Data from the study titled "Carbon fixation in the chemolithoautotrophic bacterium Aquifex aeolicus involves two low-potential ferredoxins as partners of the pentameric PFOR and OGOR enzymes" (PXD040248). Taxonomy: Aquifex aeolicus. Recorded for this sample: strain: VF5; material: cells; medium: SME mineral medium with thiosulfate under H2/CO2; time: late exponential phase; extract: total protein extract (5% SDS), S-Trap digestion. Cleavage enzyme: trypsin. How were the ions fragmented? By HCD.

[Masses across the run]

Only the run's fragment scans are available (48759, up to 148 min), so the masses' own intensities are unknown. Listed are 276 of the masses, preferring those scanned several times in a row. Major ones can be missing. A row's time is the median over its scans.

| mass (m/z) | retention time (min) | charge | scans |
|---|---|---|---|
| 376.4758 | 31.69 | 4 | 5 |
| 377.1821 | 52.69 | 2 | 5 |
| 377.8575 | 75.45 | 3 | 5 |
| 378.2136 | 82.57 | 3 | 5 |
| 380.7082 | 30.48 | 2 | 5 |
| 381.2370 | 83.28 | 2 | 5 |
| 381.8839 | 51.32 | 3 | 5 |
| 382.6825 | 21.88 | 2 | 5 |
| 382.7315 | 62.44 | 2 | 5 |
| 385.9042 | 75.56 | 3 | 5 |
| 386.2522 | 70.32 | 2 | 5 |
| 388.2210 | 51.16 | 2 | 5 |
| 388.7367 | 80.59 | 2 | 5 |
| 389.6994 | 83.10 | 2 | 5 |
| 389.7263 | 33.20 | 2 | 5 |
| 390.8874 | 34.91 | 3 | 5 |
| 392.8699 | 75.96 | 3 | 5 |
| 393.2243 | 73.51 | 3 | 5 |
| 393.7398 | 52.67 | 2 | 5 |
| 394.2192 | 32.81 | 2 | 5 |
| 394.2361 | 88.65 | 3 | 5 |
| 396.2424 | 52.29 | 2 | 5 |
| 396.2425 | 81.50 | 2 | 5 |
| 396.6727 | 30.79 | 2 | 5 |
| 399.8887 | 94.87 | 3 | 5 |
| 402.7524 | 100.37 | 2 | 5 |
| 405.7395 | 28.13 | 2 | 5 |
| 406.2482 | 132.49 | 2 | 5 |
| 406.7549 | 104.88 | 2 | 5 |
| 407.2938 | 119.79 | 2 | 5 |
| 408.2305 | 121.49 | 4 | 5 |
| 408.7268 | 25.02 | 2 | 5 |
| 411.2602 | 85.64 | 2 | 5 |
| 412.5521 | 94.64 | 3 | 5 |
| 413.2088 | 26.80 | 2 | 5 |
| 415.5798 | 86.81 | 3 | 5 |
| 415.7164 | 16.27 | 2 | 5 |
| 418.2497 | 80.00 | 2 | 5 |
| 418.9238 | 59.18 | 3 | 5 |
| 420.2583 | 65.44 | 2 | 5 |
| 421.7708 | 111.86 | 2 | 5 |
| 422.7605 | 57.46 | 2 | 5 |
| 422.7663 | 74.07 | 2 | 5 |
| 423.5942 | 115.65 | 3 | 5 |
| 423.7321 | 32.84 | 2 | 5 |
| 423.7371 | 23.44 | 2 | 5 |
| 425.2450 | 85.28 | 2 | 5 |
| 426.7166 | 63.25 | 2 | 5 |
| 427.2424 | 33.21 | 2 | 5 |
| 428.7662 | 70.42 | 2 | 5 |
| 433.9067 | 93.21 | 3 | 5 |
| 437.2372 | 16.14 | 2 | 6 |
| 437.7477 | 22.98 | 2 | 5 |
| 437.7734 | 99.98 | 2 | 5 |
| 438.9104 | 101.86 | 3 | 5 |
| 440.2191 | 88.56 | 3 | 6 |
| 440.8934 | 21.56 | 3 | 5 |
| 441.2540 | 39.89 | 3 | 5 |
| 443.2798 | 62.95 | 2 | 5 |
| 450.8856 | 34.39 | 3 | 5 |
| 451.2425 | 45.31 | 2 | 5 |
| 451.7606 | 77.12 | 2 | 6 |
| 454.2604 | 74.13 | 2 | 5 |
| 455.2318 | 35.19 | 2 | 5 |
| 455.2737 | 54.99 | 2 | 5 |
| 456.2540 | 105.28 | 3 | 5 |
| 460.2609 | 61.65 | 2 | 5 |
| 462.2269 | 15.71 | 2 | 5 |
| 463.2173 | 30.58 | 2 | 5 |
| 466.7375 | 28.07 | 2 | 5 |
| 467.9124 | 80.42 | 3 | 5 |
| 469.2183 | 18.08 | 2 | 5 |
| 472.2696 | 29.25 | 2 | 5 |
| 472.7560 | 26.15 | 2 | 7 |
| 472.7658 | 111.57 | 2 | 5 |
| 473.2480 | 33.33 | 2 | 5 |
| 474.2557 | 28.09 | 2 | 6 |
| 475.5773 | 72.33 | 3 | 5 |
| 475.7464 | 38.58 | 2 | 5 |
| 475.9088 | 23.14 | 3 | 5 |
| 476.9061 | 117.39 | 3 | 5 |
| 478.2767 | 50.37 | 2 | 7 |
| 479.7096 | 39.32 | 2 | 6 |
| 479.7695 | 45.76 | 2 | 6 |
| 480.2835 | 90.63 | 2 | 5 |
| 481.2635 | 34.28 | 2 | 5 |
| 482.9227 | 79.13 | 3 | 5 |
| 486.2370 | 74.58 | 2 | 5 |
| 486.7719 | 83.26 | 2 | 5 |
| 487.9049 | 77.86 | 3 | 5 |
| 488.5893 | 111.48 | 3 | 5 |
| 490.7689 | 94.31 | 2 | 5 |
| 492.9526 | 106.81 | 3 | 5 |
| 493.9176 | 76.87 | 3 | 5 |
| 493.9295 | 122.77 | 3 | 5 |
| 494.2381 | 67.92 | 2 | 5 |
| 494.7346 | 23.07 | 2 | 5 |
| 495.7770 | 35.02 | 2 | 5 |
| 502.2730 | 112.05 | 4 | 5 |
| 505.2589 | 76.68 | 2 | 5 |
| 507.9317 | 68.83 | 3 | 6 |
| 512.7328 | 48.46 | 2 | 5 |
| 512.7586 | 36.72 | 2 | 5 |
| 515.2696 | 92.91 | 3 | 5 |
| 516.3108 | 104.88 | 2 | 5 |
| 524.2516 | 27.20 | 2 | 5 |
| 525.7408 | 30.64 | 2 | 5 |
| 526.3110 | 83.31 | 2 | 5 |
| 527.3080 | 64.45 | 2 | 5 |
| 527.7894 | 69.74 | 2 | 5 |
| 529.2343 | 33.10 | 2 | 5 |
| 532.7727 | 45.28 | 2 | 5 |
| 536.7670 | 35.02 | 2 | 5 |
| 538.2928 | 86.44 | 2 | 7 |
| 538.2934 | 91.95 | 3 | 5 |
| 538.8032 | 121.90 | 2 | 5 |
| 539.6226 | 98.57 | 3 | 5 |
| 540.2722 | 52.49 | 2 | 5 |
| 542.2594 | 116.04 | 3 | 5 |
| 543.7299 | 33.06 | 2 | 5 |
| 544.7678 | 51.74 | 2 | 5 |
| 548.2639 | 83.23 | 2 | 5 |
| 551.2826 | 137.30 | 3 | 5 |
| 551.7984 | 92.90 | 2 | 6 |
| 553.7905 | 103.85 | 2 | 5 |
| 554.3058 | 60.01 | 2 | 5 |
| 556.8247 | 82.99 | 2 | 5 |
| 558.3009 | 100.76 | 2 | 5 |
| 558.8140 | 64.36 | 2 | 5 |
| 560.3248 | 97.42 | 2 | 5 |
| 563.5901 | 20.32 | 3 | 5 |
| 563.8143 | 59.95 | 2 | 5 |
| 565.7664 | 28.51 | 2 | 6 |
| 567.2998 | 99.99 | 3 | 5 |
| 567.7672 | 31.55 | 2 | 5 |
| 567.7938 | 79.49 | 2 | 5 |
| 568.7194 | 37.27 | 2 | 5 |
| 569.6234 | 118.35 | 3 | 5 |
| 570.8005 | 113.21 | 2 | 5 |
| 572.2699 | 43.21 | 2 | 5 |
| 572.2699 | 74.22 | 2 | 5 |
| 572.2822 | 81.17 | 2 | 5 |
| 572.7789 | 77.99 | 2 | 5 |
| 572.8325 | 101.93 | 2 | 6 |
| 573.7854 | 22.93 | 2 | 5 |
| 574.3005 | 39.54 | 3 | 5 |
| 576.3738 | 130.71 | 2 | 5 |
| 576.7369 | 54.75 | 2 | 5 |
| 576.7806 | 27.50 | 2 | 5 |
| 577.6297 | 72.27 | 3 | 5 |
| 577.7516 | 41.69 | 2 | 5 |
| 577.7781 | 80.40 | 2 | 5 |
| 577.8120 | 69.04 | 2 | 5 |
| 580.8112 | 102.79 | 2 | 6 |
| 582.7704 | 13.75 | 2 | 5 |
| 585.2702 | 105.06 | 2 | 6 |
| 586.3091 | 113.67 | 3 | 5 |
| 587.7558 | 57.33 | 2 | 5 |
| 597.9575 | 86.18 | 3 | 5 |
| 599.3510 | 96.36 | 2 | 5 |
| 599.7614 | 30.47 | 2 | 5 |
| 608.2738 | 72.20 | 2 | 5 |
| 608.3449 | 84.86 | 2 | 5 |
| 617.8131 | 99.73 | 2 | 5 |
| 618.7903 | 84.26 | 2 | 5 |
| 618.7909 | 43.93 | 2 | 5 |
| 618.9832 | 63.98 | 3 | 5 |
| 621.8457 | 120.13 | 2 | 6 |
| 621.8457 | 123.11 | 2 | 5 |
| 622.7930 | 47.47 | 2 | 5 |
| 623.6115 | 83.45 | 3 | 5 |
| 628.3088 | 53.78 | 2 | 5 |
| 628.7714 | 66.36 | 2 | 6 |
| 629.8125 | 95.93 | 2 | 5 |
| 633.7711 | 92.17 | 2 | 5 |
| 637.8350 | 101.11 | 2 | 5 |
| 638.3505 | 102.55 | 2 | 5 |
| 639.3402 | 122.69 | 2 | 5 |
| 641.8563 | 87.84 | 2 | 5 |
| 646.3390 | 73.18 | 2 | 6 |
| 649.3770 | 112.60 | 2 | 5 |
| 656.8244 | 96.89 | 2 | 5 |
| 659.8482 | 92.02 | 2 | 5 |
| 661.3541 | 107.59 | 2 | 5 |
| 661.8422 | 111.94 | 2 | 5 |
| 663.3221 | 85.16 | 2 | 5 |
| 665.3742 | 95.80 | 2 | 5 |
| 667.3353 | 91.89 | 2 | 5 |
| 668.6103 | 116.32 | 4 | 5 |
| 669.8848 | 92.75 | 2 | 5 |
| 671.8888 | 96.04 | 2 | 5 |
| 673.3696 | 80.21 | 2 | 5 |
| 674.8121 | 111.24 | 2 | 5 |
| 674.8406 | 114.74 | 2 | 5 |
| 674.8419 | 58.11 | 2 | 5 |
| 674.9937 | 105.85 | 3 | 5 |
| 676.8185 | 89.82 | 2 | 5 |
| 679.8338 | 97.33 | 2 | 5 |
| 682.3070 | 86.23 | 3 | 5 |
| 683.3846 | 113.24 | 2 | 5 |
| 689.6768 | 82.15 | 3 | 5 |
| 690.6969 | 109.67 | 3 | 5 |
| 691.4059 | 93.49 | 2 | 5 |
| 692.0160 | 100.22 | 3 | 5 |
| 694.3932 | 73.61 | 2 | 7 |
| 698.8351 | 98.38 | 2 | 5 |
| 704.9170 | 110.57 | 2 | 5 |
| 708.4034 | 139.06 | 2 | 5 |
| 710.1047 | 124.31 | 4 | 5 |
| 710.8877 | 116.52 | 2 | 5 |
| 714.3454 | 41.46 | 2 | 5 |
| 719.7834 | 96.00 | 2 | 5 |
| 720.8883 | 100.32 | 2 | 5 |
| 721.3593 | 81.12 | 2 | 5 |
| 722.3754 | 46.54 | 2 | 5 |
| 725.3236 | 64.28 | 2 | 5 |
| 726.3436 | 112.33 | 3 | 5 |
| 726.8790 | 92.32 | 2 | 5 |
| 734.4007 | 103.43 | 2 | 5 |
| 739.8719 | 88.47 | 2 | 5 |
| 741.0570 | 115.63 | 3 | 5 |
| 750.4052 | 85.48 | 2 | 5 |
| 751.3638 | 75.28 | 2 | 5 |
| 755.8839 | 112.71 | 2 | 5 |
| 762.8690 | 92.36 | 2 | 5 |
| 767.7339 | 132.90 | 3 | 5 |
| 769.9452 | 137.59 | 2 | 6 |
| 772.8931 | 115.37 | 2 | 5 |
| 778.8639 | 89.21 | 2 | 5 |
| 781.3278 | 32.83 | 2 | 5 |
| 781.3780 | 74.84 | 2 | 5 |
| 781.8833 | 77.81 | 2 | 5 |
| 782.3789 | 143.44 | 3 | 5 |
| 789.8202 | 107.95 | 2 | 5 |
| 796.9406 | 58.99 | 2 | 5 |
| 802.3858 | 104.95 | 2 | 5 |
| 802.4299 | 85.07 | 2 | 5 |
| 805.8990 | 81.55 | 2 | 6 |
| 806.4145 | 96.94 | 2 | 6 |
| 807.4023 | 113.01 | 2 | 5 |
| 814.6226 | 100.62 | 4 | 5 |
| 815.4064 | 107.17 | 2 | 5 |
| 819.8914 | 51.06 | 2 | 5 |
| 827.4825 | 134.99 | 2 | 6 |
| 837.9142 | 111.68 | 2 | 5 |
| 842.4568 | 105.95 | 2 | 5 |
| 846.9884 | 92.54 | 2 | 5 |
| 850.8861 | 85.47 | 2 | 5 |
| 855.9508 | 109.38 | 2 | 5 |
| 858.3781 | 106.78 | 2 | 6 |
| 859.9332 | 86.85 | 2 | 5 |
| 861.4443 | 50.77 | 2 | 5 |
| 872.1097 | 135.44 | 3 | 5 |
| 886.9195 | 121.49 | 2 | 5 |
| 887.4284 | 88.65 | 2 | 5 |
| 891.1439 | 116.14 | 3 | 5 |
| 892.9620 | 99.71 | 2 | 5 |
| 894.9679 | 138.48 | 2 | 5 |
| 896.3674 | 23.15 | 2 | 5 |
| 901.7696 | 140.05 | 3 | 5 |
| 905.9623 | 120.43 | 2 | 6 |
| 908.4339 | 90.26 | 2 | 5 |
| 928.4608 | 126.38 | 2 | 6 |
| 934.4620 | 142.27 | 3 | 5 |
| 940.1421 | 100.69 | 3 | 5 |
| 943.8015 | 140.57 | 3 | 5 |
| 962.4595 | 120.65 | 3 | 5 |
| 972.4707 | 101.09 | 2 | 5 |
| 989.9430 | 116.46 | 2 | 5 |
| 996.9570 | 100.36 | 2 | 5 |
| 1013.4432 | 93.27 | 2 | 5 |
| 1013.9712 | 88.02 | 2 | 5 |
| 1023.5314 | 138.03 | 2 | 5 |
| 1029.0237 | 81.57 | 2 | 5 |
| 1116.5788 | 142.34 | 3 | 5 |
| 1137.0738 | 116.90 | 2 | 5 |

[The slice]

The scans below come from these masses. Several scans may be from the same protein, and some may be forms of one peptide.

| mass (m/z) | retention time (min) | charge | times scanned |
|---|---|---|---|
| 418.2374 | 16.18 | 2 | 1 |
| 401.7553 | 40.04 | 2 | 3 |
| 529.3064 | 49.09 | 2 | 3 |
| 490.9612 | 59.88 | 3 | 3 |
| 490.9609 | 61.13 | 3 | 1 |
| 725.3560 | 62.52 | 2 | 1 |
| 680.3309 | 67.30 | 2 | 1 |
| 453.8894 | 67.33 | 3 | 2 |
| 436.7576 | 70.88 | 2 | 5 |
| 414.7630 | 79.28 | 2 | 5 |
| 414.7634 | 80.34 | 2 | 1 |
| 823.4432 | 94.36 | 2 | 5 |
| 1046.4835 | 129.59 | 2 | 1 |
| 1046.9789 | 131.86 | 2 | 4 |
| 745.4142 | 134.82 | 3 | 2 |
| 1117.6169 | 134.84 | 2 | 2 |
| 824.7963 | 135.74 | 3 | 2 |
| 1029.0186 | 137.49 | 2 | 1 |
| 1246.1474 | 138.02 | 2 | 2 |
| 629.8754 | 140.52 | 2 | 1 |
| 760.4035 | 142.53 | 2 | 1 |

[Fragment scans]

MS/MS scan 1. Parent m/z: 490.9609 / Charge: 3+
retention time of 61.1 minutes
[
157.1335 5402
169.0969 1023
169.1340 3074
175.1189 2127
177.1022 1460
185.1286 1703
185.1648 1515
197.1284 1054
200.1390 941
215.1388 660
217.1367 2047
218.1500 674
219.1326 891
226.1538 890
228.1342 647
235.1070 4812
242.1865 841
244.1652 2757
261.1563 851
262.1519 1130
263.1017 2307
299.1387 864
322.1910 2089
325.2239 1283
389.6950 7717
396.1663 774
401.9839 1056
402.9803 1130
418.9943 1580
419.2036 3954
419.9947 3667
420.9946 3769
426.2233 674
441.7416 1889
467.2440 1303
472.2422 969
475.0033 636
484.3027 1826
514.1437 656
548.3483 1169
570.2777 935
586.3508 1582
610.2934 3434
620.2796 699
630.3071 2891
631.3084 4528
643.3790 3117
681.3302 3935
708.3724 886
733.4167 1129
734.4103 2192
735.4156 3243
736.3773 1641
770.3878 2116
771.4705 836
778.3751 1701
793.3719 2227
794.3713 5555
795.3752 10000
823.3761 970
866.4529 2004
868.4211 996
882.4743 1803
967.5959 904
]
Annotation:
- y2-18, 200.1390
- y2, 218.1500
- a2, 235.1070
- b2, 263.1017
- y6^2, 322.1910
- y9^2, 484.3027
- y10^2, 548.3483
- y6, 643.3790
- y7, 771.4705
- y9, 967.5959
Best match: DFIKPVKPNTIAK [high]
Protein: Threonine synthase (thrC1, O66864)

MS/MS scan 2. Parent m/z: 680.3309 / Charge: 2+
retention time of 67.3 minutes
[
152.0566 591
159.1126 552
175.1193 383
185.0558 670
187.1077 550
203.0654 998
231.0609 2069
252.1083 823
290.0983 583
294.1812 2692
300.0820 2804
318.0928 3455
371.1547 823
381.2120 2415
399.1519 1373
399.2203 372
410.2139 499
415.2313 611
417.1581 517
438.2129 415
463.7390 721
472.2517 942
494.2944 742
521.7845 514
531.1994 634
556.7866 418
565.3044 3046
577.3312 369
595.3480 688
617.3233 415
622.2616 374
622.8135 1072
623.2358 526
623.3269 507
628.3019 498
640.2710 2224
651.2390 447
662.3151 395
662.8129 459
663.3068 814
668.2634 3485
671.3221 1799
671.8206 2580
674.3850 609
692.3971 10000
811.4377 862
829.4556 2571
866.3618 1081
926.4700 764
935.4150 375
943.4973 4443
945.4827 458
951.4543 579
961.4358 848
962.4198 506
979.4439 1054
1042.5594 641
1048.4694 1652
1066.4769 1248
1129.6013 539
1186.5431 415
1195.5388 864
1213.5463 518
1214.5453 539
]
Annotation:
- SV-28 internal, 159.1126
- SV internal, 187.1077
- a2, 203.0654
- b2, 231.0609
- NH internal, 252.1083
- a3, 290.0983
- y2, 294.1812
- b3-18, 300.0820
- b3, 318.0928
- y3, 381.2120
- b4-18, 399.1519
- PTLS internal, 399.2203
- y7^2, 415.2313
- b4, 417.1581
- y8-17^2, 463.7390
- y8^2, 472.2517
- y4, 494.2944
- y9^2, 521.7845
- b5, 531.1994
- y10-17^2, 556.7866
- y10^2, 565.3044
- y5-18, 577.3312
- y5, 595.3480
- y11^2, 622.8135
- a6, 640.2710
- b6-17, 651.2390
- b6, 668.2634
- precursor-18^2, 671.3221
- precursor-17^2, 671.8206
- y6-18, 674.3850
- y6, 692.3971
- y7-18, 811.4377
- y7, 829.4556
- b8, 866.3618
- y8-17, 926.4700
- y8, 943.4973
- a9, 951.4543
- b9-18, 961.4358
- b9-17, 962.4198
- b9, 979.4439
- y9, 1042.5594
- b10-18, 1048.4694
- b10, 1066.4769
- y10, 1129.6013
- b11-18, 1195.5388
- b11, 1213.5463
- b11 isotope, 1214.5453
Best match: DDSVNHPTLSFK [very high]
Protein: Threonine synthase (thrC1, O66864)

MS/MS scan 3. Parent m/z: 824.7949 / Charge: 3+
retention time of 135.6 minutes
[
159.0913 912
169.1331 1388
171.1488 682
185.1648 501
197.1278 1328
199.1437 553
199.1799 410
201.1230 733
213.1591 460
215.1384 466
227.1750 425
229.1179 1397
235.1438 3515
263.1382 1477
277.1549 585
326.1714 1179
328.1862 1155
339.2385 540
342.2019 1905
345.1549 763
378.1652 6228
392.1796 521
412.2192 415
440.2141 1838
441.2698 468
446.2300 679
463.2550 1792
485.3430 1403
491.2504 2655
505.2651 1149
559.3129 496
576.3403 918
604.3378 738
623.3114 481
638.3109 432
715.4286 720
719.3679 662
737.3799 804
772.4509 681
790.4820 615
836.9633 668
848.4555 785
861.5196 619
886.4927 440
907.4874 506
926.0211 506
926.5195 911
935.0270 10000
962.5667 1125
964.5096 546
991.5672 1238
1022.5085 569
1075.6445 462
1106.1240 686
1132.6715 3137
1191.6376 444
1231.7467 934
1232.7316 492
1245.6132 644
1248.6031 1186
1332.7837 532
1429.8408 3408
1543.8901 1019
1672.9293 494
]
Annotation:
- PV-28 internal, 169.1331
- PV internal, 197.1278
- LL-28 internal, 199.1799
- TV internal, 201.1230
- LT internal, 215.1384
- LL internal, 227.1750
- DL internal, 229.1179
- a2, 235.1438
- b2, 263.1382
- PVE internal, 326.1714
- VDL internal, 328.1862
- PLK internal, 339.2385
- DLL internal, 342.2019
- b3, 378.1652
- NPTV internal, 412.2192
- PVEN internal, 440.2141
- VDLL internal, 441.2698
- a4, 463.2550
- y4, 485.3430
- b4, 491.2504
- a5, 576.3403
- b5, 604.3378
- PVENPT internal, 638.3109
- y14^2, 715.4286
- y15^2, 772.4509
- y7, 790.4820
- y16^2, 836.9633
- y8, 861.5196
- y17^2, 886.4927
- y18-18^2, 926.0211
- y18-17^2, 926.5195
- y18^2, 935.0270
- y9, 962.5667
- y19^2, 991.5672
- y10, 1075.6445
- y11, 1132.6715
- y12, 1231.7467
- y13, 1332.7837
- y14, 1429.8408
- y15, 1543.8901
- y16, 1672.9293
Best match: YVDLLPVENPTVGLTAGFTPLKK [very high]
Protein: Threonine synthase (thrC1, O66864)

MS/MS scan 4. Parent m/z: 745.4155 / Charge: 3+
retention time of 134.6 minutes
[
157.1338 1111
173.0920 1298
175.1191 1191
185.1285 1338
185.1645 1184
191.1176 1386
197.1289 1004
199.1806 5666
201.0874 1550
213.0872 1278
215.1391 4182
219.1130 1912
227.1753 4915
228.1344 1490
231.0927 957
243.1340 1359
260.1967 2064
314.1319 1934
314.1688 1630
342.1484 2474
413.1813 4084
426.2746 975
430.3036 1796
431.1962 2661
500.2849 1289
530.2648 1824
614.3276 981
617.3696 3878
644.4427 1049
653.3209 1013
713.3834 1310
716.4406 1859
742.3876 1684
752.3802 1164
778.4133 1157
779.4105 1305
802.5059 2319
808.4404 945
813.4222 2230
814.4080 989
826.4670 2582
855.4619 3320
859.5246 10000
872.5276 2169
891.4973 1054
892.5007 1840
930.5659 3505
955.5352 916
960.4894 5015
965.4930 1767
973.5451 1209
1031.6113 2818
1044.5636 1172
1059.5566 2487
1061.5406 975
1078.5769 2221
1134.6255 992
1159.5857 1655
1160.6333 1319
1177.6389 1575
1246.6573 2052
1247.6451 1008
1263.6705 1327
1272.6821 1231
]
Annotation:
- a2, 199.1806
- b2, 227.1753
- y2, 260.1967
- b4, 426.2746
- y4, 430.3036
- y6, 644.4427
- b7, 713.3834
- y8, 802.5059
- b8, 826.4670
- y9, 859.5246
- y10, 930.5659
- b9-18, 955.5352
- y19-17^2, 960.4894
- b9, 973.5451
- y11, 1031.6113
Best match: LLAQTEGIFTETAGGTTIAVLK [very high]
Protein: Threonine synthase (thrC1, O66864)
Likely also present: EAIVINVVYDIDK/2 at m/z 745.91, with b2 201.0874, b3 314.1688, y6 752.3802, y8 965.4930, y9 1078.5769

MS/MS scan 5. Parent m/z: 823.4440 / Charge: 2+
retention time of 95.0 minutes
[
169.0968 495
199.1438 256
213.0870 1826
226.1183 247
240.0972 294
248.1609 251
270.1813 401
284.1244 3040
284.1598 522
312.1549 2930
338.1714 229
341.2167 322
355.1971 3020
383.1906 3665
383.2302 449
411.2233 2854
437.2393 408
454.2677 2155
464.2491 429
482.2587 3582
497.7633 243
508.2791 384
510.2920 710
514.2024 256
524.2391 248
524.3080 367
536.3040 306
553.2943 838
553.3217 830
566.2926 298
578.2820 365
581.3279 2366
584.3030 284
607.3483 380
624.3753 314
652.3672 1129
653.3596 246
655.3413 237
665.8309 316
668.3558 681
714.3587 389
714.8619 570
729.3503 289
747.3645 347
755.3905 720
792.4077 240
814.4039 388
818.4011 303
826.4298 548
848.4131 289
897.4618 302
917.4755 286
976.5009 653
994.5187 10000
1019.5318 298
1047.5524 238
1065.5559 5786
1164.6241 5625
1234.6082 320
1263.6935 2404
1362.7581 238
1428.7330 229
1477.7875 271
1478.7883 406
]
Annotation:
- b2, 169.0968
- VV internal, 199.1438
- PD internal, 213.0870
- y2, 248.1609
- VVA internal, 270.1813
- b3, 284.1244
- PDV internal, 312.1549
- a4, 355.1971
- b4, 383.1906
- y3, 411.2233
- a5, 454.2677
- b5-18, 464.2491
- b5, 482.2587
- y10^2, 497.7633
- PDVVV internal, 510.2920
- y4, 524.3080
- b6, 581.3279
- a7, 624.3753
- b7, 652.3672
- y6, 668.3558
- y7, 755.3905
- y8, 826.4298
- y9, 897.4618
- y10-18, 976.5009
- y10, 994.5187
- y11-18, 1047.5524
- y11, 1065.5559
- y12, 1164.6241
- y13, 1263.6935
- y14, 1362.7581
- y15, 1477.7875
- y15 isotope, 1478.7883
Best match: APDVVVAPAASGSLYTK [very high]
Protein: Threonine synthase (thrC1, O66864)

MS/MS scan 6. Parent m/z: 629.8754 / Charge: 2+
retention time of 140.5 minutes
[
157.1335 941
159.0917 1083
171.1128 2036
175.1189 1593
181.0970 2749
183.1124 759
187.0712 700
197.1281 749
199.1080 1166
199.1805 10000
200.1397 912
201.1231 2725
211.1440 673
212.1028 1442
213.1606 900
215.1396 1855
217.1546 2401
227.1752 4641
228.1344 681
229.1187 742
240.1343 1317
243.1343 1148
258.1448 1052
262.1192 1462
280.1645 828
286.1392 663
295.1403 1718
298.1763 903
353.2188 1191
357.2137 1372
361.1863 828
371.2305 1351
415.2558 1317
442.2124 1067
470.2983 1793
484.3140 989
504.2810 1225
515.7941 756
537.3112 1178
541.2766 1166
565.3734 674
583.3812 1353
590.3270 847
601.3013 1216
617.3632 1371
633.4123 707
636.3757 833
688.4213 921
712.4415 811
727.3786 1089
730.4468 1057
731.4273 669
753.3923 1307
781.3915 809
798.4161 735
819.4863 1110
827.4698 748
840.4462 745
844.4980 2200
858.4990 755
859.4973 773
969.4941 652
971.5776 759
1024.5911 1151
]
Annotation:
- a2, 199.1805
- y2, 217.1546
- b2, 227.1752
- IGS-18 internal, 240.1343
- IGS internal, 258.1448
- PTV-18 internal, 280.1645
- PTV internal, 298.1763
- b4-18, 353.2188
- GSLV internal, 357.2137
- VFN internal, 361.1863
- b4, 371.2305
- y4, 415.2558
- b5, 484.3140
- b6-18, 565.3734
- b6, 583.3812
- b7-18, 712.4415
- b7, 730.4468
- b8-17, 827.4698
- b8, 844.4980
- b10-18, 1024.5911
Best match: IIGSLVFNPTVV [very high]
Protein: Threonine synthase (thrC1, O66864)

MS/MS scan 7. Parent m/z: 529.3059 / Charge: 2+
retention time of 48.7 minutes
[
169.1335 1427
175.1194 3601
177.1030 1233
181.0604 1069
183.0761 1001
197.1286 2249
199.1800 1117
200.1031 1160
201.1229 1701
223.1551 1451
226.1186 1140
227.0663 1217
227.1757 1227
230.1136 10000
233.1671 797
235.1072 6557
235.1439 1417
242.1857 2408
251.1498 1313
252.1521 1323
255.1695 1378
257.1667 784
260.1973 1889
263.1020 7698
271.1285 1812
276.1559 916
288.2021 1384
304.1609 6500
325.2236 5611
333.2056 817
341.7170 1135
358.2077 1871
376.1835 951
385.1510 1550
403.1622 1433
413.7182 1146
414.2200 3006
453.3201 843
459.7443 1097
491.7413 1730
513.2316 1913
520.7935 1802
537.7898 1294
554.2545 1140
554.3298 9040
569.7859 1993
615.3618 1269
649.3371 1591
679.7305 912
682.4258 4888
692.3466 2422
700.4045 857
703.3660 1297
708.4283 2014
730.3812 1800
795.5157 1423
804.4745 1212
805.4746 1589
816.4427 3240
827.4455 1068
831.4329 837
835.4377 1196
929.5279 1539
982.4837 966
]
Relative to scan 1, the neutral mass is about 413.26 Da lighter. The peaks in common include that scan's b2. Shifted by that mass, divided by the ion's charge: that scan's y6 to 230.1136 (y2 here), y7 to 358.2077 (y3 here), y9 to 554.3298 (y5 here), y10^2 to 341.7170 (y6^2 here).
Annotation:
- y2, 230.1136
- a2, 235.1072
- b2, 263.1020
- KPV internal, 325.2236
- y6-17^2, 333.2056
- y6^2, 341.7170
- y3, 358.2077
- b3, 376.1835
- KPVK internal, 453.3201
- precursor-17^2, 520.7935
- y5, 554.3298
- y6, 682.4258
- b6, 700.4045
- y7, 795.5157
Best match: DFIKPVKPN [high]
Protein: Threonine synthase (thrC1, O66864)

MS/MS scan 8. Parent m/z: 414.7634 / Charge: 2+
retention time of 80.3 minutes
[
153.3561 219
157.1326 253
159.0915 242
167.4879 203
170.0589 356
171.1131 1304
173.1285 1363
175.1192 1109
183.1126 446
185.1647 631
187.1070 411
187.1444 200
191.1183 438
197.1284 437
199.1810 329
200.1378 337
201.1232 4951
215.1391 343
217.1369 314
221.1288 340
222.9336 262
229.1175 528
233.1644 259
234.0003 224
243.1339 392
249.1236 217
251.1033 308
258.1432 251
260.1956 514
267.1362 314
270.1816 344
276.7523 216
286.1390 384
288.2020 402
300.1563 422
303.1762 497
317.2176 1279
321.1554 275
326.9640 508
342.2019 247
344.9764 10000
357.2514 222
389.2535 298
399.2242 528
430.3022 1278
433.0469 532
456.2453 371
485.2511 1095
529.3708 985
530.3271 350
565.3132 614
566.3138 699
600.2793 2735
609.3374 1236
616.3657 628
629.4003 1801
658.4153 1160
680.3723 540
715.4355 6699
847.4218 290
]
Annotation:
- b2, 171.1131
- y2, 260.1956
- VLG internal, 270.1816
- GEV internal, 286.1390
- b3, 300.1563
- y3, 317.2176
- EVL internal, 342.2019
- b4, 399.2242
- y4, 430.3022
- y5, 529.3708
- y6, 658.4153
- y7, 715.4355
Best match: LGEVLGLK [very high]
Protein: Threonine synthase (thrC1, O66864)

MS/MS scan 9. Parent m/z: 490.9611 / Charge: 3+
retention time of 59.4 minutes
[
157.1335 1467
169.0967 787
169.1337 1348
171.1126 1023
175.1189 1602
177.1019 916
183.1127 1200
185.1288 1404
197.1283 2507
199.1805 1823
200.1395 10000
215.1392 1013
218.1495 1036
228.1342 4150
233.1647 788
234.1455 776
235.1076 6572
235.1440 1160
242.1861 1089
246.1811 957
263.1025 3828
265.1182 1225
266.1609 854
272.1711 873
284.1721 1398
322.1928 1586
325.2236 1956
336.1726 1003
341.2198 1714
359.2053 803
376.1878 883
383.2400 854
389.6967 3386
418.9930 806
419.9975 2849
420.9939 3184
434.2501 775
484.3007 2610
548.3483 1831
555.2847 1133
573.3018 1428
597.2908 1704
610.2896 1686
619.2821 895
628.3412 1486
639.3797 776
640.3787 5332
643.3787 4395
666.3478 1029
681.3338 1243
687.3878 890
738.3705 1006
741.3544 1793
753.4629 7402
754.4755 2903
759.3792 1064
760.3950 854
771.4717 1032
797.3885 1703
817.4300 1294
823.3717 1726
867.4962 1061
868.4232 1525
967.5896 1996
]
The same precursor as scan 1, but 2 min earlier. The peaks in common include scan 1's b2, y2, y6, y6^2, y7, y9, y9^2 and y10^2.
Annotation:
- y2-18, 200.1395
- y2, 218.1495
- a2, 235.1076
- b2, 263.1025
- y6^2, 322.1928
- KPV internal, 325.2236
- b3, 376.1878
- y9^2, 484.3007
- y10^2, 548.3483
- y6, 643.3787
- y7-18, 753.4629
- y7, 771.4717
- y9, 967.5896
Best match: DFIKPVKPNTIAK [very high]
Protein: Threonine synthase (thrC1, O66864)

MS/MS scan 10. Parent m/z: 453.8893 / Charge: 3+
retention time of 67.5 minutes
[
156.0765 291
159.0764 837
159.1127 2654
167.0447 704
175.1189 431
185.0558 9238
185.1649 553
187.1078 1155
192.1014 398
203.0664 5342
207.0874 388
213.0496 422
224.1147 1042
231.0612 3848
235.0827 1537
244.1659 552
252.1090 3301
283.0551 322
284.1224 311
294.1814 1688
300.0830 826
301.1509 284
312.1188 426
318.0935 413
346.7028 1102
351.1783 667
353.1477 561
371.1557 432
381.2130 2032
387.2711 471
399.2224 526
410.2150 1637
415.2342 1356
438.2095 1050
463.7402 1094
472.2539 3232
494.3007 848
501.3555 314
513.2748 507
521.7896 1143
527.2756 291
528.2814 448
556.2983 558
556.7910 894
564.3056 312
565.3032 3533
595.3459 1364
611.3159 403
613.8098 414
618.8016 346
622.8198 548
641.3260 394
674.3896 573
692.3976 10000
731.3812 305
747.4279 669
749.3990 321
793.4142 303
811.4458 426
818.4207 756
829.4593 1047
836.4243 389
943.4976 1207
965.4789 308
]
Same neutral mass as scan 2, at another charge and at about the same time. Shared peaks include scan 2's y6, y7, y7^2, y8, y8^2, y9^2, y10^2 and y11^2.
Annotation:
- SV-28 internal, 159.1127
- SV internal, 187.1078
- a2, 203.0664
- b2-18, 213.0496
- NH-28 internal, 224.1147
- b2, 231.0612
- NH internal, 252.1090
- y2, 294.1814
- b3-18, 300.0830
- SVN internal, 301.1509
- b3, 318.0935
- y6^2, 346.7028
- VNH internal, 351.1783
- y3, 381.2130
- PTLS internal, 399.2224
- y7^2, 415.2342
- SVNH internal, 438.2095
- y8-17^2, 463.7402
- y8^2, 472.2539
- y4, 494.3007
- y9-17^2, 513.2748
- y9^2, 521.7896
- y10-18^2, 556.2983
- y10-17^2, 556.7910
- y10^2, 565.3032
- y5, 595.3459
- y11-18^2, 613.8098
- y11^2, 622.8198
- y6-18, 674.3896
- y6, 692.3976
- y7-18, 811.4458
- y7, 829.4593
- y8, 943.4976
Best match: DDSVNHPTLSFK [very high]
Protein: Threonine synthase (thrC1, O66864)

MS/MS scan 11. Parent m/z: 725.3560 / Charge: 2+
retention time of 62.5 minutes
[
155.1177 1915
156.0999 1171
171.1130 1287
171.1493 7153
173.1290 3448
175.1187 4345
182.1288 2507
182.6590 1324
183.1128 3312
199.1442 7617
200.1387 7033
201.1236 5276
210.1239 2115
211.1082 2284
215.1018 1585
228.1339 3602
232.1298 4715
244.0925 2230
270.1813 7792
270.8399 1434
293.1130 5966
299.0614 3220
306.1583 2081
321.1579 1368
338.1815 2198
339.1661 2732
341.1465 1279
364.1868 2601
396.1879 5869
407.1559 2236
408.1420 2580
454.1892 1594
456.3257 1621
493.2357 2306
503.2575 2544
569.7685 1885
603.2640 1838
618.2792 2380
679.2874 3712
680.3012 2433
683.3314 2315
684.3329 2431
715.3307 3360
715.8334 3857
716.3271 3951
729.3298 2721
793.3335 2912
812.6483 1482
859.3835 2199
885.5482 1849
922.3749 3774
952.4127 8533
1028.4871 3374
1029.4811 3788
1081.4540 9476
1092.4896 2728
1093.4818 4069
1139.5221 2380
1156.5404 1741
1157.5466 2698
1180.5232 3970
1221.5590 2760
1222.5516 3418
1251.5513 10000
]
Annotation:
- a2, 171.1493
- y1, 175.1187
- b2, 199.1442
- b3, 270.1813
- y4, 503.2575
- y5, 618.2792
- y8, 952.4127
- y9, 1081.4540
- y10, 1180.5232
- y11, 1251.5513
Best match: VVAVEGNYDDVNR [high]
Protein: Threonine synthase (thrC1, O66864)

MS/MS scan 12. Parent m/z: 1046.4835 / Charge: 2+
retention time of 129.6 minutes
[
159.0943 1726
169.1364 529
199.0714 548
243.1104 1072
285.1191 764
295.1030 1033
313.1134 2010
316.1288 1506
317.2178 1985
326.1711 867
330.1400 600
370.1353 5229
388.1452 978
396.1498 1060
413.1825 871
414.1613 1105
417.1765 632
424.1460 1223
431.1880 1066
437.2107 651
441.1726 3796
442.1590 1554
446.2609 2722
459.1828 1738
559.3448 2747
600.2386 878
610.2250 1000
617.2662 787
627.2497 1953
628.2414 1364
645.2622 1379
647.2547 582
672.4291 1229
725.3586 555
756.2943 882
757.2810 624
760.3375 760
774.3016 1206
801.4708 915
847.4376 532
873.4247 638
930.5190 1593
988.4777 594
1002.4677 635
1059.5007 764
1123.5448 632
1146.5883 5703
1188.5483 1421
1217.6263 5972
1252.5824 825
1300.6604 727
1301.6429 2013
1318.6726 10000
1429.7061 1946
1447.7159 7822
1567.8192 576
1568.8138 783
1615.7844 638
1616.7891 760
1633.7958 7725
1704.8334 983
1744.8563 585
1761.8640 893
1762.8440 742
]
Annotation:
- W immonium, 159.0943
- b2-18, 199.0714
- NGA internal, 243.1104
- b3-18, 313.1134
- WE internal, 316.1288
- y3, 317.2178
- SNGA internal, 330.1400
- b4-18, 370.1353
- b4, 388.1452
- WET internal, 417.1765
- a5, 431.1880
- b5-18, 441.1726
- b5-17, 442.1590
- y4, 446.2609
- b5, 459.1828
- y5, 559.3448
- a6, 617.2662
- b6-18, 627.2497
- b6-17, 628.2414
- b6, 645.2622
- y6, 672.4291
- b7-18, 756.2943
- b7-17, 757.2810
- b7, 774.3016
- y7, 801.4708
- y8, 930.5190
- y10, 1146.5883
- y11, 1217.6263
- y12-18, 1300.6604
- y12-17, 1301.6429
- y12, 1318.6726
- y13-18, 1429.7061
- y13, 1447.7159
- y14-18, 1615.7844
- y14-18 isotope, 1616.7891
- y14, 1633.7958
- y15, 1704.8334
- y16, 1761.8640
Best match: ESNGAWETATDEEIIEGIK [high]
Protein: Threonine synthase (thrC1, O66864)
Likely also present: GELHPEPVEAELPEVAETKPGEVPGAAPVEFELTYHGEK/4 at m/z 1046.27, with b4 437.2107, b9 988.4777, y9 1123.5448, b11 1188.5483, y10 1252.5824, y16 1744.8563

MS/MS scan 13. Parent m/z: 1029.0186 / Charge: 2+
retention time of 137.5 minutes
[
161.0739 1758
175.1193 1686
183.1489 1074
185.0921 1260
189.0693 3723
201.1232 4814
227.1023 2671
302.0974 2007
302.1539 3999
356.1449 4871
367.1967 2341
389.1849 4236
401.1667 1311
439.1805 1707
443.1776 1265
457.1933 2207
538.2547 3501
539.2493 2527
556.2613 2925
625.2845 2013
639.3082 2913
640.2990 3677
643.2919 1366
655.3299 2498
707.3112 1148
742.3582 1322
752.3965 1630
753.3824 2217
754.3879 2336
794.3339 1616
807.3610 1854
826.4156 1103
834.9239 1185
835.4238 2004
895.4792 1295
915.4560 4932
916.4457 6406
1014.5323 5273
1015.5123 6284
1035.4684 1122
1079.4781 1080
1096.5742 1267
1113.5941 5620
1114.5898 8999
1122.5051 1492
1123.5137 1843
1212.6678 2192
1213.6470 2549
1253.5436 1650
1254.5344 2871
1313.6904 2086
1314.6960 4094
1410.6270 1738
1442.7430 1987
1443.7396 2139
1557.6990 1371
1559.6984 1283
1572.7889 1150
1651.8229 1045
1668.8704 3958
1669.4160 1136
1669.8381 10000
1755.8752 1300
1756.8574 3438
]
Annotation:
- a2, 161.0739
- b2, 189.0693
- b3, 302.1539
- PEE internal, 356.1449
- y3, 367.1967
- b4, 389.1849
- SPEE internal, 443.1776
- PEET internal, 457.1933
- y5, 538.2547
- PEETV internal, 556.2613
- y6, 639.3082
- PEETVV internal, 655.3299
- y7, 752.3965
- y15-17^2, 826.4156
- y15^2, 834.9239
- y15^2 isotope, 835.4238
- y8, 915.4560
- y9, 1014.5323
- y10-17, 1096.5742
- y10, 1113.5941
- y11, 1212.6678
- y12, 1313.6904
- y13, 1442.7430
- y13 isotope, 1443.7396
- y15-17, 1651.8229
- y15, 1668.8704
- y16, 1755.8752
Best match: GMISPEETVVVYITGNGYK [very high]
Protein: Threonine synthase (thrC1, O66864)

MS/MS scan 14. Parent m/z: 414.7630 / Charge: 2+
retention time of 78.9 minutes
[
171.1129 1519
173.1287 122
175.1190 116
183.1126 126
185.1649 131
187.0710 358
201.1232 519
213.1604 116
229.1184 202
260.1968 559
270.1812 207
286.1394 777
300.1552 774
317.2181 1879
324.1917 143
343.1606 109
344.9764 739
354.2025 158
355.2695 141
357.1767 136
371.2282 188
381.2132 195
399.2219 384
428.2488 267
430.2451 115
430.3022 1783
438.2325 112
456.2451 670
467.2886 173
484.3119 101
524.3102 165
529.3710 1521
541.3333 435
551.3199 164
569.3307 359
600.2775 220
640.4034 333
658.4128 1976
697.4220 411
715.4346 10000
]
Same precursor as scan 8. Recurring here: that scan's b3, b4, y2, y3, y4, y5, y6 and y7.
Annotation:
- b2, 171.1129
- VL-28 internal, 185.1649
- GE internal, 187.0710
- EV-28 internal, 201.1232
- VL internal, 213.1604
- EV internal, 229.1184
- y2, 260.1968
- VLG internal, 270.1812
- GEV internal, 286.1394
- b3, 300.1552
- y3, 317.2181
- a4, 371.2282
- b4-18, 381.2132
- b4, 399.2219
- y4, 430.3022
- y5, 529.3710
- a6, 541.3333
- b6-18, 551.3199
- b6, 569.3307
- y6-18, 640.4034
- y6, 658.4128
- y7-18, 697.4220
- y7, 715.4346
Best match: LGEVLGLK [very high]
Protein: Threonine synthase (thrC1, O66864)

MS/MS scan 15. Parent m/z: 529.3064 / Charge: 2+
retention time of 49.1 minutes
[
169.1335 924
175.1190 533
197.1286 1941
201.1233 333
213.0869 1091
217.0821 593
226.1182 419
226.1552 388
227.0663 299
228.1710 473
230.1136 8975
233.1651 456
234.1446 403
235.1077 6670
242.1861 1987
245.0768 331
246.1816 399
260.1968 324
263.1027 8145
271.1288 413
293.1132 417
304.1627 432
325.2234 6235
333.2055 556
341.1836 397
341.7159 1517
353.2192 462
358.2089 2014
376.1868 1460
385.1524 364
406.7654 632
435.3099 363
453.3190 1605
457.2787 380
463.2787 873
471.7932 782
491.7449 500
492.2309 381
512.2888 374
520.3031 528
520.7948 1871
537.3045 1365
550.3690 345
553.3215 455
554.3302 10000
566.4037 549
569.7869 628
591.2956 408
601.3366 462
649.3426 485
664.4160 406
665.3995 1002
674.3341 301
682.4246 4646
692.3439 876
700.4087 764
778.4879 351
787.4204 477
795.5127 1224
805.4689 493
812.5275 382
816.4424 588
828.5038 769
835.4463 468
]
Same precursor as scan 7 and at about the same time. The peaks in common include that scan's b3, b6, y2, y3, y5, y6, y6^2 and y7.
Annotation:
- PV-28 internal, 169.1335
- PV internal, 197.1286
- y2-17, 213.0869
- KP internal, 226.1552
- VK internal, 228.1710
- y2, 230.1136
- a2, 235.1077
- IK internal, 242.1861
- b2, 263.1027
- KPV internal, 325.2234
- y6-17^2, 333.2055
- y3-17, 341.1836
- y6^2, 341.7159
- y3, 358.2089
- b3, 376.1868
- KPVK internal, 453.3190
- y4, 457.2787
- b8^2, 463.2787
- y8^2, 471.7932
- precursor-18^2, 520.3031
- precursor-17^2, 520.7948
- y5-17, 537.3045
- y5, 554.3302
- b5, 601.3366
- y6-17, 665.3995
- y6, 682.4246
- b6, 700.4087
- y7-17, 778.4879
- y7, 795.5127
- b7, 828.5038
Best match: DFIKPVKPN [very high]
Protein: Threonine synthase (thrC1, O66864)

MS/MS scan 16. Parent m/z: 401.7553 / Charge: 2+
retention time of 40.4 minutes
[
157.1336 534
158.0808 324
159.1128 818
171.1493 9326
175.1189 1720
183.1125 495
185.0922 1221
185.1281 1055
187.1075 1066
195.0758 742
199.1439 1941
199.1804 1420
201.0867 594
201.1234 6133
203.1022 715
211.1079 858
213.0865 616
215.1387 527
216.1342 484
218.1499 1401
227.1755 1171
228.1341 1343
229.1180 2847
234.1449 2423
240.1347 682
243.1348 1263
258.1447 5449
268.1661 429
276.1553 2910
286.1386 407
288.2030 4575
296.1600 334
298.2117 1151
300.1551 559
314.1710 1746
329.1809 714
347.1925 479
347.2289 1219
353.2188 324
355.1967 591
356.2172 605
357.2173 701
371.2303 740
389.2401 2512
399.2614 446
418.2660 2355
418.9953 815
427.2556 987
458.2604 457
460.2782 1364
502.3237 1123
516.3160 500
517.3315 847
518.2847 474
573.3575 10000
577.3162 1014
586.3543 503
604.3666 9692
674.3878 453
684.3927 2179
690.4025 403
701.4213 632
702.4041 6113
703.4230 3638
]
Annotation:
- a2, 171.1493
- b2, 199.1439
- y4-17^2, 201.1234
- y2-18, 216.1342
- y2, 234.1449
- SVA-18 internal, 240.1347
- SVA internal, 258.1447
- b3-18, 268.1661
- y3, 347.2289
- SVAL internal, 371.2303
- y4, 418.2660
- y5, 517.3315
- y6-18, 586.3543
- y6, 604.3666
Best match: VVSVALSK [very high]
Protein: Threonine synthase (thrC1, O66864)
Likely also present: VEALLEK/2 at m/z 401.24, with b2 229.1180, y2 276.1553, b3 300.1551, y3 389.2401, y4 502.3237, y5 573.3575, y6 702.4041

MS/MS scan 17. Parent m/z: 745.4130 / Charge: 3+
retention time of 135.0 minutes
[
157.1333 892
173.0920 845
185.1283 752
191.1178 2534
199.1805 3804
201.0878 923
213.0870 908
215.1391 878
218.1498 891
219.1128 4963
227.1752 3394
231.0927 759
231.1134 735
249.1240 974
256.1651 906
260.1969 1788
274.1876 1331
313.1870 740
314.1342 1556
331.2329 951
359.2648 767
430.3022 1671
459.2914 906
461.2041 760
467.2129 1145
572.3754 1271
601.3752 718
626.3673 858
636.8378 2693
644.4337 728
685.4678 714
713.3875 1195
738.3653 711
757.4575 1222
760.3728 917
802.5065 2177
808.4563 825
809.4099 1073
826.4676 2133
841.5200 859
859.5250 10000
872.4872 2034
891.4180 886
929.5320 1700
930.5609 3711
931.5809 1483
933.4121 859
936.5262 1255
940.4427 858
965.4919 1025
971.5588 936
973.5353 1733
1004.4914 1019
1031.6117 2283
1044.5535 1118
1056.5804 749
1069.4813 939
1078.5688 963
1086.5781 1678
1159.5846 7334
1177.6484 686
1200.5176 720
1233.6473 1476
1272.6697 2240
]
The same precursor as scan 4 and at about the same time. Recurring here: that scan's b9, y2, y4, y6, y8, y9, y10 and y11.
Annotation:
- a2, 199.1805
- b2, 227.1752
- y2, 260.1969
- LAQ internal, 313.1870
- y3, 359.2648
- y4, 430.3022
- y6, 644.4337
- b7, 713.3875
- y8, 802.5065
- b8-18, 808.4563
- b8, 826.4676
- y9-18, 841.5200
- y9, 859.5250
- y10, 930.5609
- b9, 973.5353
- y11, 1031.6117
- b10-18, 1056.5804
Best match: LLAQTEGIFTETAGGTTIAVLK [very high]
Protein: Threonine synthase (thrC1, O66864)

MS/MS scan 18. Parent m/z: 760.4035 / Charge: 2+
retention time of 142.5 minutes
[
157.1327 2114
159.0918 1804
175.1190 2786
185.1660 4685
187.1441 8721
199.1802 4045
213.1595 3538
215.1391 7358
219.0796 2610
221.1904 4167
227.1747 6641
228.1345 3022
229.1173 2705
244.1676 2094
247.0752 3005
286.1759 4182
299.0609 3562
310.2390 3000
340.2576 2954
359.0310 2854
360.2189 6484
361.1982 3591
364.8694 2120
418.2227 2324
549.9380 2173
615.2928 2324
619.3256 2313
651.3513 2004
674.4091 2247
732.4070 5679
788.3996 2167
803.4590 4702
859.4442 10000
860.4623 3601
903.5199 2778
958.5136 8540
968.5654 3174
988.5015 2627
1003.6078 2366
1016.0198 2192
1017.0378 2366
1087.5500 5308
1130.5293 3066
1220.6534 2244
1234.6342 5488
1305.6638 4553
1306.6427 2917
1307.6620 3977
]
Annotation:
- W immonium, 159.0918
- y1, 175.1190
- a2, 187.1441
- b2, 215.1391
- EV internal, 229.1173
- b3, 286.1759
- y2, 361.1982
- y3, 418.2227
- y6, 788.3996
- y7, 859.4442
- y8, 958.5136
- y9, 1087.5500
- y10, 1234.6342
- y11, 1305.6638
Best match: TLAFEVAEQLGWR [high]
Protein: Threonine synthase (thrC1, O66864)

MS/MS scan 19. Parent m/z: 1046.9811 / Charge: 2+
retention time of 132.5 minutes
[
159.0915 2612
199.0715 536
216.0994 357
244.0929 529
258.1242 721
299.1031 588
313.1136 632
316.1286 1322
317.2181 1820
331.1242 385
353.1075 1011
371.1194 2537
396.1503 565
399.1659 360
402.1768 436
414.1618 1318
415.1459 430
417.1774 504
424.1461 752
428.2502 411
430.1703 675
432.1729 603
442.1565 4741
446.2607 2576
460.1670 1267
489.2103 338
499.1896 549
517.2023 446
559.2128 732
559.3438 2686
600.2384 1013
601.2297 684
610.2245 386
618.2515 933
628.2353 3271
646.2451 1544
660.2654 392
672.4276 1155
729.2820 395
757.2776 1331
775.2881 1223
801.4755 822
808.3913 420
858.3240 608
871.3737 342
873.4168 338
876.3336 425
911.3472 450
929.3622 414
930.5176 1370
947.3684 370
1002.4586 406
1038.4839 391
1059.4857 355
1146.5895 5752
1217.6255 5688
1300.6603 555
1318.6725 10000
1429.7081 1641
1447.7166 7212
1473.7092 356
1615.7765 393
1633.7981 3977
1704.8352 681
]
Annotation: none
Best match: none found

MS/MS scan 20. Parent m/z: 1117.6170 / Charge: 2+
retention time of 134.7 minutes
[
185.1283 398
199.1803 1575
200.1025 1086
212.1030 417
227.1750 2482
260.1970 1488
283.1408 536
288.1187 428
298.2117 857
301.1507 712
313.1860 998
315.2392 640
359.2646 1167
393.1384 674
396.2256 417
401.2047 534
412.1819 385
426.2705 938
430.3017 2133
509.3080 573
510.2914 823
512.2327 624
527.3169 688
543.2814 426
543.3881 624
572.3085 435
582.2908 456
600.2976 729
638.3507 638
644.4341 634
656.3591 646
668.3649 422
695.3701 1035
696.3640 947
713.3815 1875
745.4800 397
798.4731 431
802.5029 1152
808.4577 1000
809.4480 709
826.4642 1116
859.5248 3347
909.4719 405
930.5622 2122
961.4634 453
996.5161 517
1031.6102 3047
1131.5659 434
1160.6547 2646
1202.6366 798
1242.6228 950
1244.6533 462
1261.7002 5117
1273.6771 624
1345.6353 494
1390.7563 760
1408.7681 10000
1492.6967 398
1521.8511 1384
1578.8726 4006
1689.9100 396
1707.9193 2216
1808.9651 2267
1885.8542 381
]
Same neutral mass as scan 17, in a different charge state and at about the same time. Shared peaks include scan 17's y2, y3, y4, y6, y8, y9, y10 and y11.
Annotation:
- LA internal, 185.1283
- a2, 199.1803
- AQ internal, 200.1025
- b2, 227.1750
- y2, 260.1970
- AQT-18 internal, 283.1408
- TEG internal, 288.1187
- b3, 298.2117
- AQT internal, 301.1507
- LAQ internal, 313.1860
- y3, 359.2646
- TEGI internal, 401.2047
- b4, 426.2705
- y4, 430.3017
- b5-18, 509.3080
- b5-17, 510.2914
- b5, 527.3169
- y5, 543.3881
- b6-18, 638.3507
- y6, 644.4341
- b6, 656.3591
- b7-18, 695.3701
- b7, 713.3815
- y7, 745.4800
- a8, 798.4731
- y8, 802.5029
- b8-18, 808.4577
- b8, 826.4642
- y9, 859.5248
- y10, 930.5622
- y11, 1031.6102
- y12, 1160.6547
- y13, 1261.7002
- y14-18, 1390.7563
- y14, 1408.7681
- y15, 1521.8511
- y16, 1578.8726
- y17-18, 1689.9100
- y17, 1707.9193
- y18, 1808.9651
Best match: LLAQTEGIFTETAGGTTIAVLK [very high]
Protein: Threonine synthase (thrC1, O66864)

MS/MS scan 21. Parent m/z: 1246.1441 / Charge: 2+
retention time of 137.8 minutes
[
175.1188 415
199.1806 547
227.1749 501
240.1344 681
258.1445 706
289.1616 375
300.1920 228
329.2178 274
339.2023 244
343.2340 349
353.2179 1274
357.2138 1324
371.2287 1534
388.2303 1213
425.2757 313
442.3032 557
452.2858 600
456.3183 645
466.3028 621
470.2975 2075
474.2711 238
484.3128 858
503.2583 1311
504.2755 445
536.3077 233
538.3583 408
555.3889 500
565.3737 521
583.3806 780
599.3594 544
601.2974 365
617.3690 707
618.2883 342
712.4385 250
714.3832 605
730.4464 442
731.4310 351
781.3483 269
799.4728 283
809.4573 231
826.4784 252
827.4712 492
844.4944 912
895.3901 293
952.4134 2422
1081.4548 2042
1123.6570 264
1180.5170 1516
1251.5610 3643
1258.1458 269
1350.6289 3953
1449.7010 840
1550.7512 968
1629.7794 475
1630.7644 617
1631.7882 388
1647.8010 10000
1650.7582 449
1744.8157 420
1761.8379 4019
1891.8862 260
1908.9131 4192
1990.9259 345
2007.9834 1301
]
Against scan 11, this peptide measures about 1041.58 Da heavier. Recurring here: that scan's y1, y4, y5, y8, y9, y10 and y11.
Annotation:
- y1, 175.1188
- a2, 199.1806
- b2, 227.1749
- IGS-18 internal, 240.1344
- IGS internal, 258.1445
- y2, 289.1616
- SLV internal, 300.1920
- a4, 343.2340
- b4-18, 353.2179
- GSLV internal, 357.2138
- b4, 371.2287
- y3, 388.2303
- a5, 456.3183
- b5-18, 466.3028
- LVFN internal, 474.2711
- b5, 484.3128
- y4, 503.2583
- a6, 555.3889
- b6-18, 565.3737
- b6, 583.3806
- y5, 618.2883
- b7-18, 712.4385
- b7, 730.4464
- y6, 781.3483
- b8-18, 826.4784
- b8-17, 827.4712
- b8, 844.4944
- y7, 895.3901
- y8, 952.4134
- y9, 1081.4548
- b11-18, 1123.6570
- y10, 1180.5170
- y11, 1251.5610
- y12, 1350.6289
- y13, 1449.7010
- y14, 1550.7512
- y15-18, 1629.7794
- y15-17, 1630.7644
- y15, 1647.8010
- y16-17, 1744.8157
- y16, 1761.8379
- y17-17, 1891.8862
- y17, 1908.9131
- y18, 2007.9834
Best match: IIGSLVFNPTVVAVEGNYDDVNR [very high]
Protein: Threonine synthase (thrC1, O66864)

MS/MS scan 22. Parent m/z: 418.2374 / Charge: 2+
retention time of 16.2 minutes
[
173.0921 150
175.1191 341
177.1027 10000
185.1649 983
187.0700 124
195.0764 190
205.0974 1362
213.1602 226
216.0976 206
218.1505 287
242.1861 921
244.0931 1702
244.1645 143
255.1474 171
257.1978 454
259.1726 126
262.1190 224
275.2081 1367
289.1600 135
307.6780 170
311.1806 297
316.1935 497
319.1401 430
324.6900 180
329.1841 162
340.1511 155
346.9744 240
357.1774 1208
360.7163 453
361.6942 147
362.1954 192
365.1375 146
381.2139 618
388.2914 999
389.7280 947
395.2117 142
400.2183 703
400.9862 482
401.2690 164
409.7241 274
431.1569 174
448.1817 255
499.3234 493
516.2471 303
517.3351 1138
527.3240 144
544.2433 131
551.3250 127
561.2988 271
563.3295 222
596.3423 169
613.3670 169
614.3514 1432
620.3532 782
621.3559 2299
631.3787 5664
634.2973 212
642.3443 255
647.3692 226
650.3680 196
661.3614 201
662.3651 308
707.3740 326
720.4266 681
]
Annotation:
- a2, 177.1027
- b2, 205.0974
- NE-28 internal, 216.0976
- LK internal, 242.1861
- NE internal, 244.0931
- y2-18, 257.1978
- y4^2, 259.1726
- FN internal, 262.1190
- y2, 275.2081
- y5-17^2, 307.6780
- y5^2, 316.1935
- b3, 319.1401
- NEL internal, 357.1774
- y6-17^2, 381.2139
- y3, 388.2914
- y6^2, 389.7280
- precursor-17^2, 409.7241
- b4-17, 431.1569
- b4, 448.1817
- y4-18, 499.3234
- y4, 517.3351
- b5-17, 544.2433
- y5-18, 613.3670
- y5-17, 614.3514
- y5, 631.3787
Best match: GFNELKK [very high]
Protein: Threonine synthase (thrC1, O66864)

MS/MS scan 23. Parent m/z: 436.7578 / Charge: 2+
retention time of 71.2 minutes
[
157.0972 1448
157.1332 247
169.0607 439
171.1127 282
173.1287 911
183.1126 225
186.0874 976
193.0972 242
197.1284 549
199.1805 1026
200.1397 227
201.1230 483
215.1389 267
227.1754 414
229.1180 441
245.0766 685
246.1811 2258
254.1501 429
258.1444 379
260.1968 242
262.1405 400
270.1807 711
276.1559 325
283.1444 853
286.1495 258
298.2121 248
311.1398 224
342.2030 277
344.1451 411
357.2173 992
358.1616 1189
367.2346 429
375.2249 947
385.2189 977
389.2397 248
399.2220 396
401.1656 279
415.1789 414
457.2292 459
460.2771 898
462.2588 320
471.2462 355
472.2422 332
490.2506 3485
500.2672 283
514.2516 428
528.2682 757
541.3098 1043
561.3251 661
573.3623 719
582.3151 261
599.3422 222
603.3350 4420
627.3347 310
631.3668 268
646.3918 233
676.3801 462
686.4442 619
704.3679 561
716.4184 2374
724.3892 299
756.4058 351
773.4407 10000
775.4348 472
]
Annotation:
- b2, 157.0972
- GL internal, 171.1127
- LI-28 internal, 199.1805
- ID-28 internal, 201.1230
- LI internal, 227.1754
- ID internal, 229.1180
- DE internal, 245.0766
- y2, 246.1811
- b3, 270.1807
- LID internal, 342.2030
- DEV internal, 344.1451
- y3-18, 357.2173
- IDE internal, 358.1616
- y3, 375.2249
- GLID internal, 399.2220
- IDEV internal, 457.2292
- LIDE internal, 471.2462
- y4-18, 472.2422
- y4, 490.2506
- a6, 599.3422
- y5, 603.3350
- b6, 627.3347
- y6, 716.4184
- y7, 773.4407
Best match: VGLIDEVK [very high]
Protein: Threonine synthase (thrC1, O66864)

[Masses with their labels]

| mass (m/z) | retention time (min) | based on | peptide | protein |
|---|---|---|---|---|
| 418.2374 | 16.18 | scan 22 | GFNELKK | thrC1 |
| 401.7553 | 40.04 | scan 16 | VVSVALSK | thrC1 |
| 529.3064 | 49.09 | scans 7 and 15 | DFIKPVKPN | thrC1 |
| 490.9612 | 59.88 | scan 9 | DFIKPVKPNTIAK | thrC1 |
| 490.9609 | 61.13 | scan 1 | DFIKPVKPNTIAK | thrC1 |
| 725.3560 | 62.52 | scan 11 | VVAVEGNYDDVNR | thrC1 |
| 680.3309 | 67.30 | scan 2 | DDSVNHPTLSFK | thrC1 |
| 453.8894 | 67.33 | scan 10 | DDSVNHPTLSFK | thrC1 |
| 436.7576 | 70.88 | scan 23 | VGLIDEVK | thrC1 |
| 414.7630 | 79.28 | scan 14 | LGEVLGLK | thrC1 |
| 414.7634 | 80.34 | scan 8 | LGEVLGLK | thrC1 |
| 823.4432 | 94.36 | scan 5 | APDVVVAPAASGSLYTK | thrC1 |
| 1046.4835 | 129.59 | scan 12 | ESNGAWETATDEEIIEGIK | thrC1 |
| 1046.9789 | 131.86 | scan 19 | unknown | - |
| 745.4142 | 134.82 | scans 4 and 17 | LLAQTEGIFTETAGGTTIAVLK | thrC1 |
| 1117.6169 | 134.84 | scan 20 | LLAQTEGIFTETAGGTTIAVLK | thrC1 |
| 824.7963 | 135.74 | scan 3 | YVDLLPVENPTVGLTAGFTPLKK | thrC1 |
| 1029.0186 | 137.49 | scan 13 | GMISPEETVVVYITGNGYK | thrC1 |
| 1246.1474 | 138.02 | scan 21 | IIGSLVFNPTVVAVEGNYDDVNR | thrC1 |
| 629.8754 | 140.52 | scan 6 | IIGSLVFNPTVV | thrC1 |
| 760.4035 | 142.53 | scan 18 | TLAFEVAEQLGWR | thrC1 |

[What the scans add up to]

- Scans 1, 2, 3, 4, 5, 6, 7, 8, 9, 10, 11, 12, 13, 14, 15, 16, 17, 18, 20, 21, 22 and 23: 16 peptides of Threonine synthase (thrC1, O66864). These scans cover residues 59-81, 85-92, 98-109, 112-119, 164-186, 214-243, 247-261, 284-296, 315-355 and 361-379 of its 409 residues.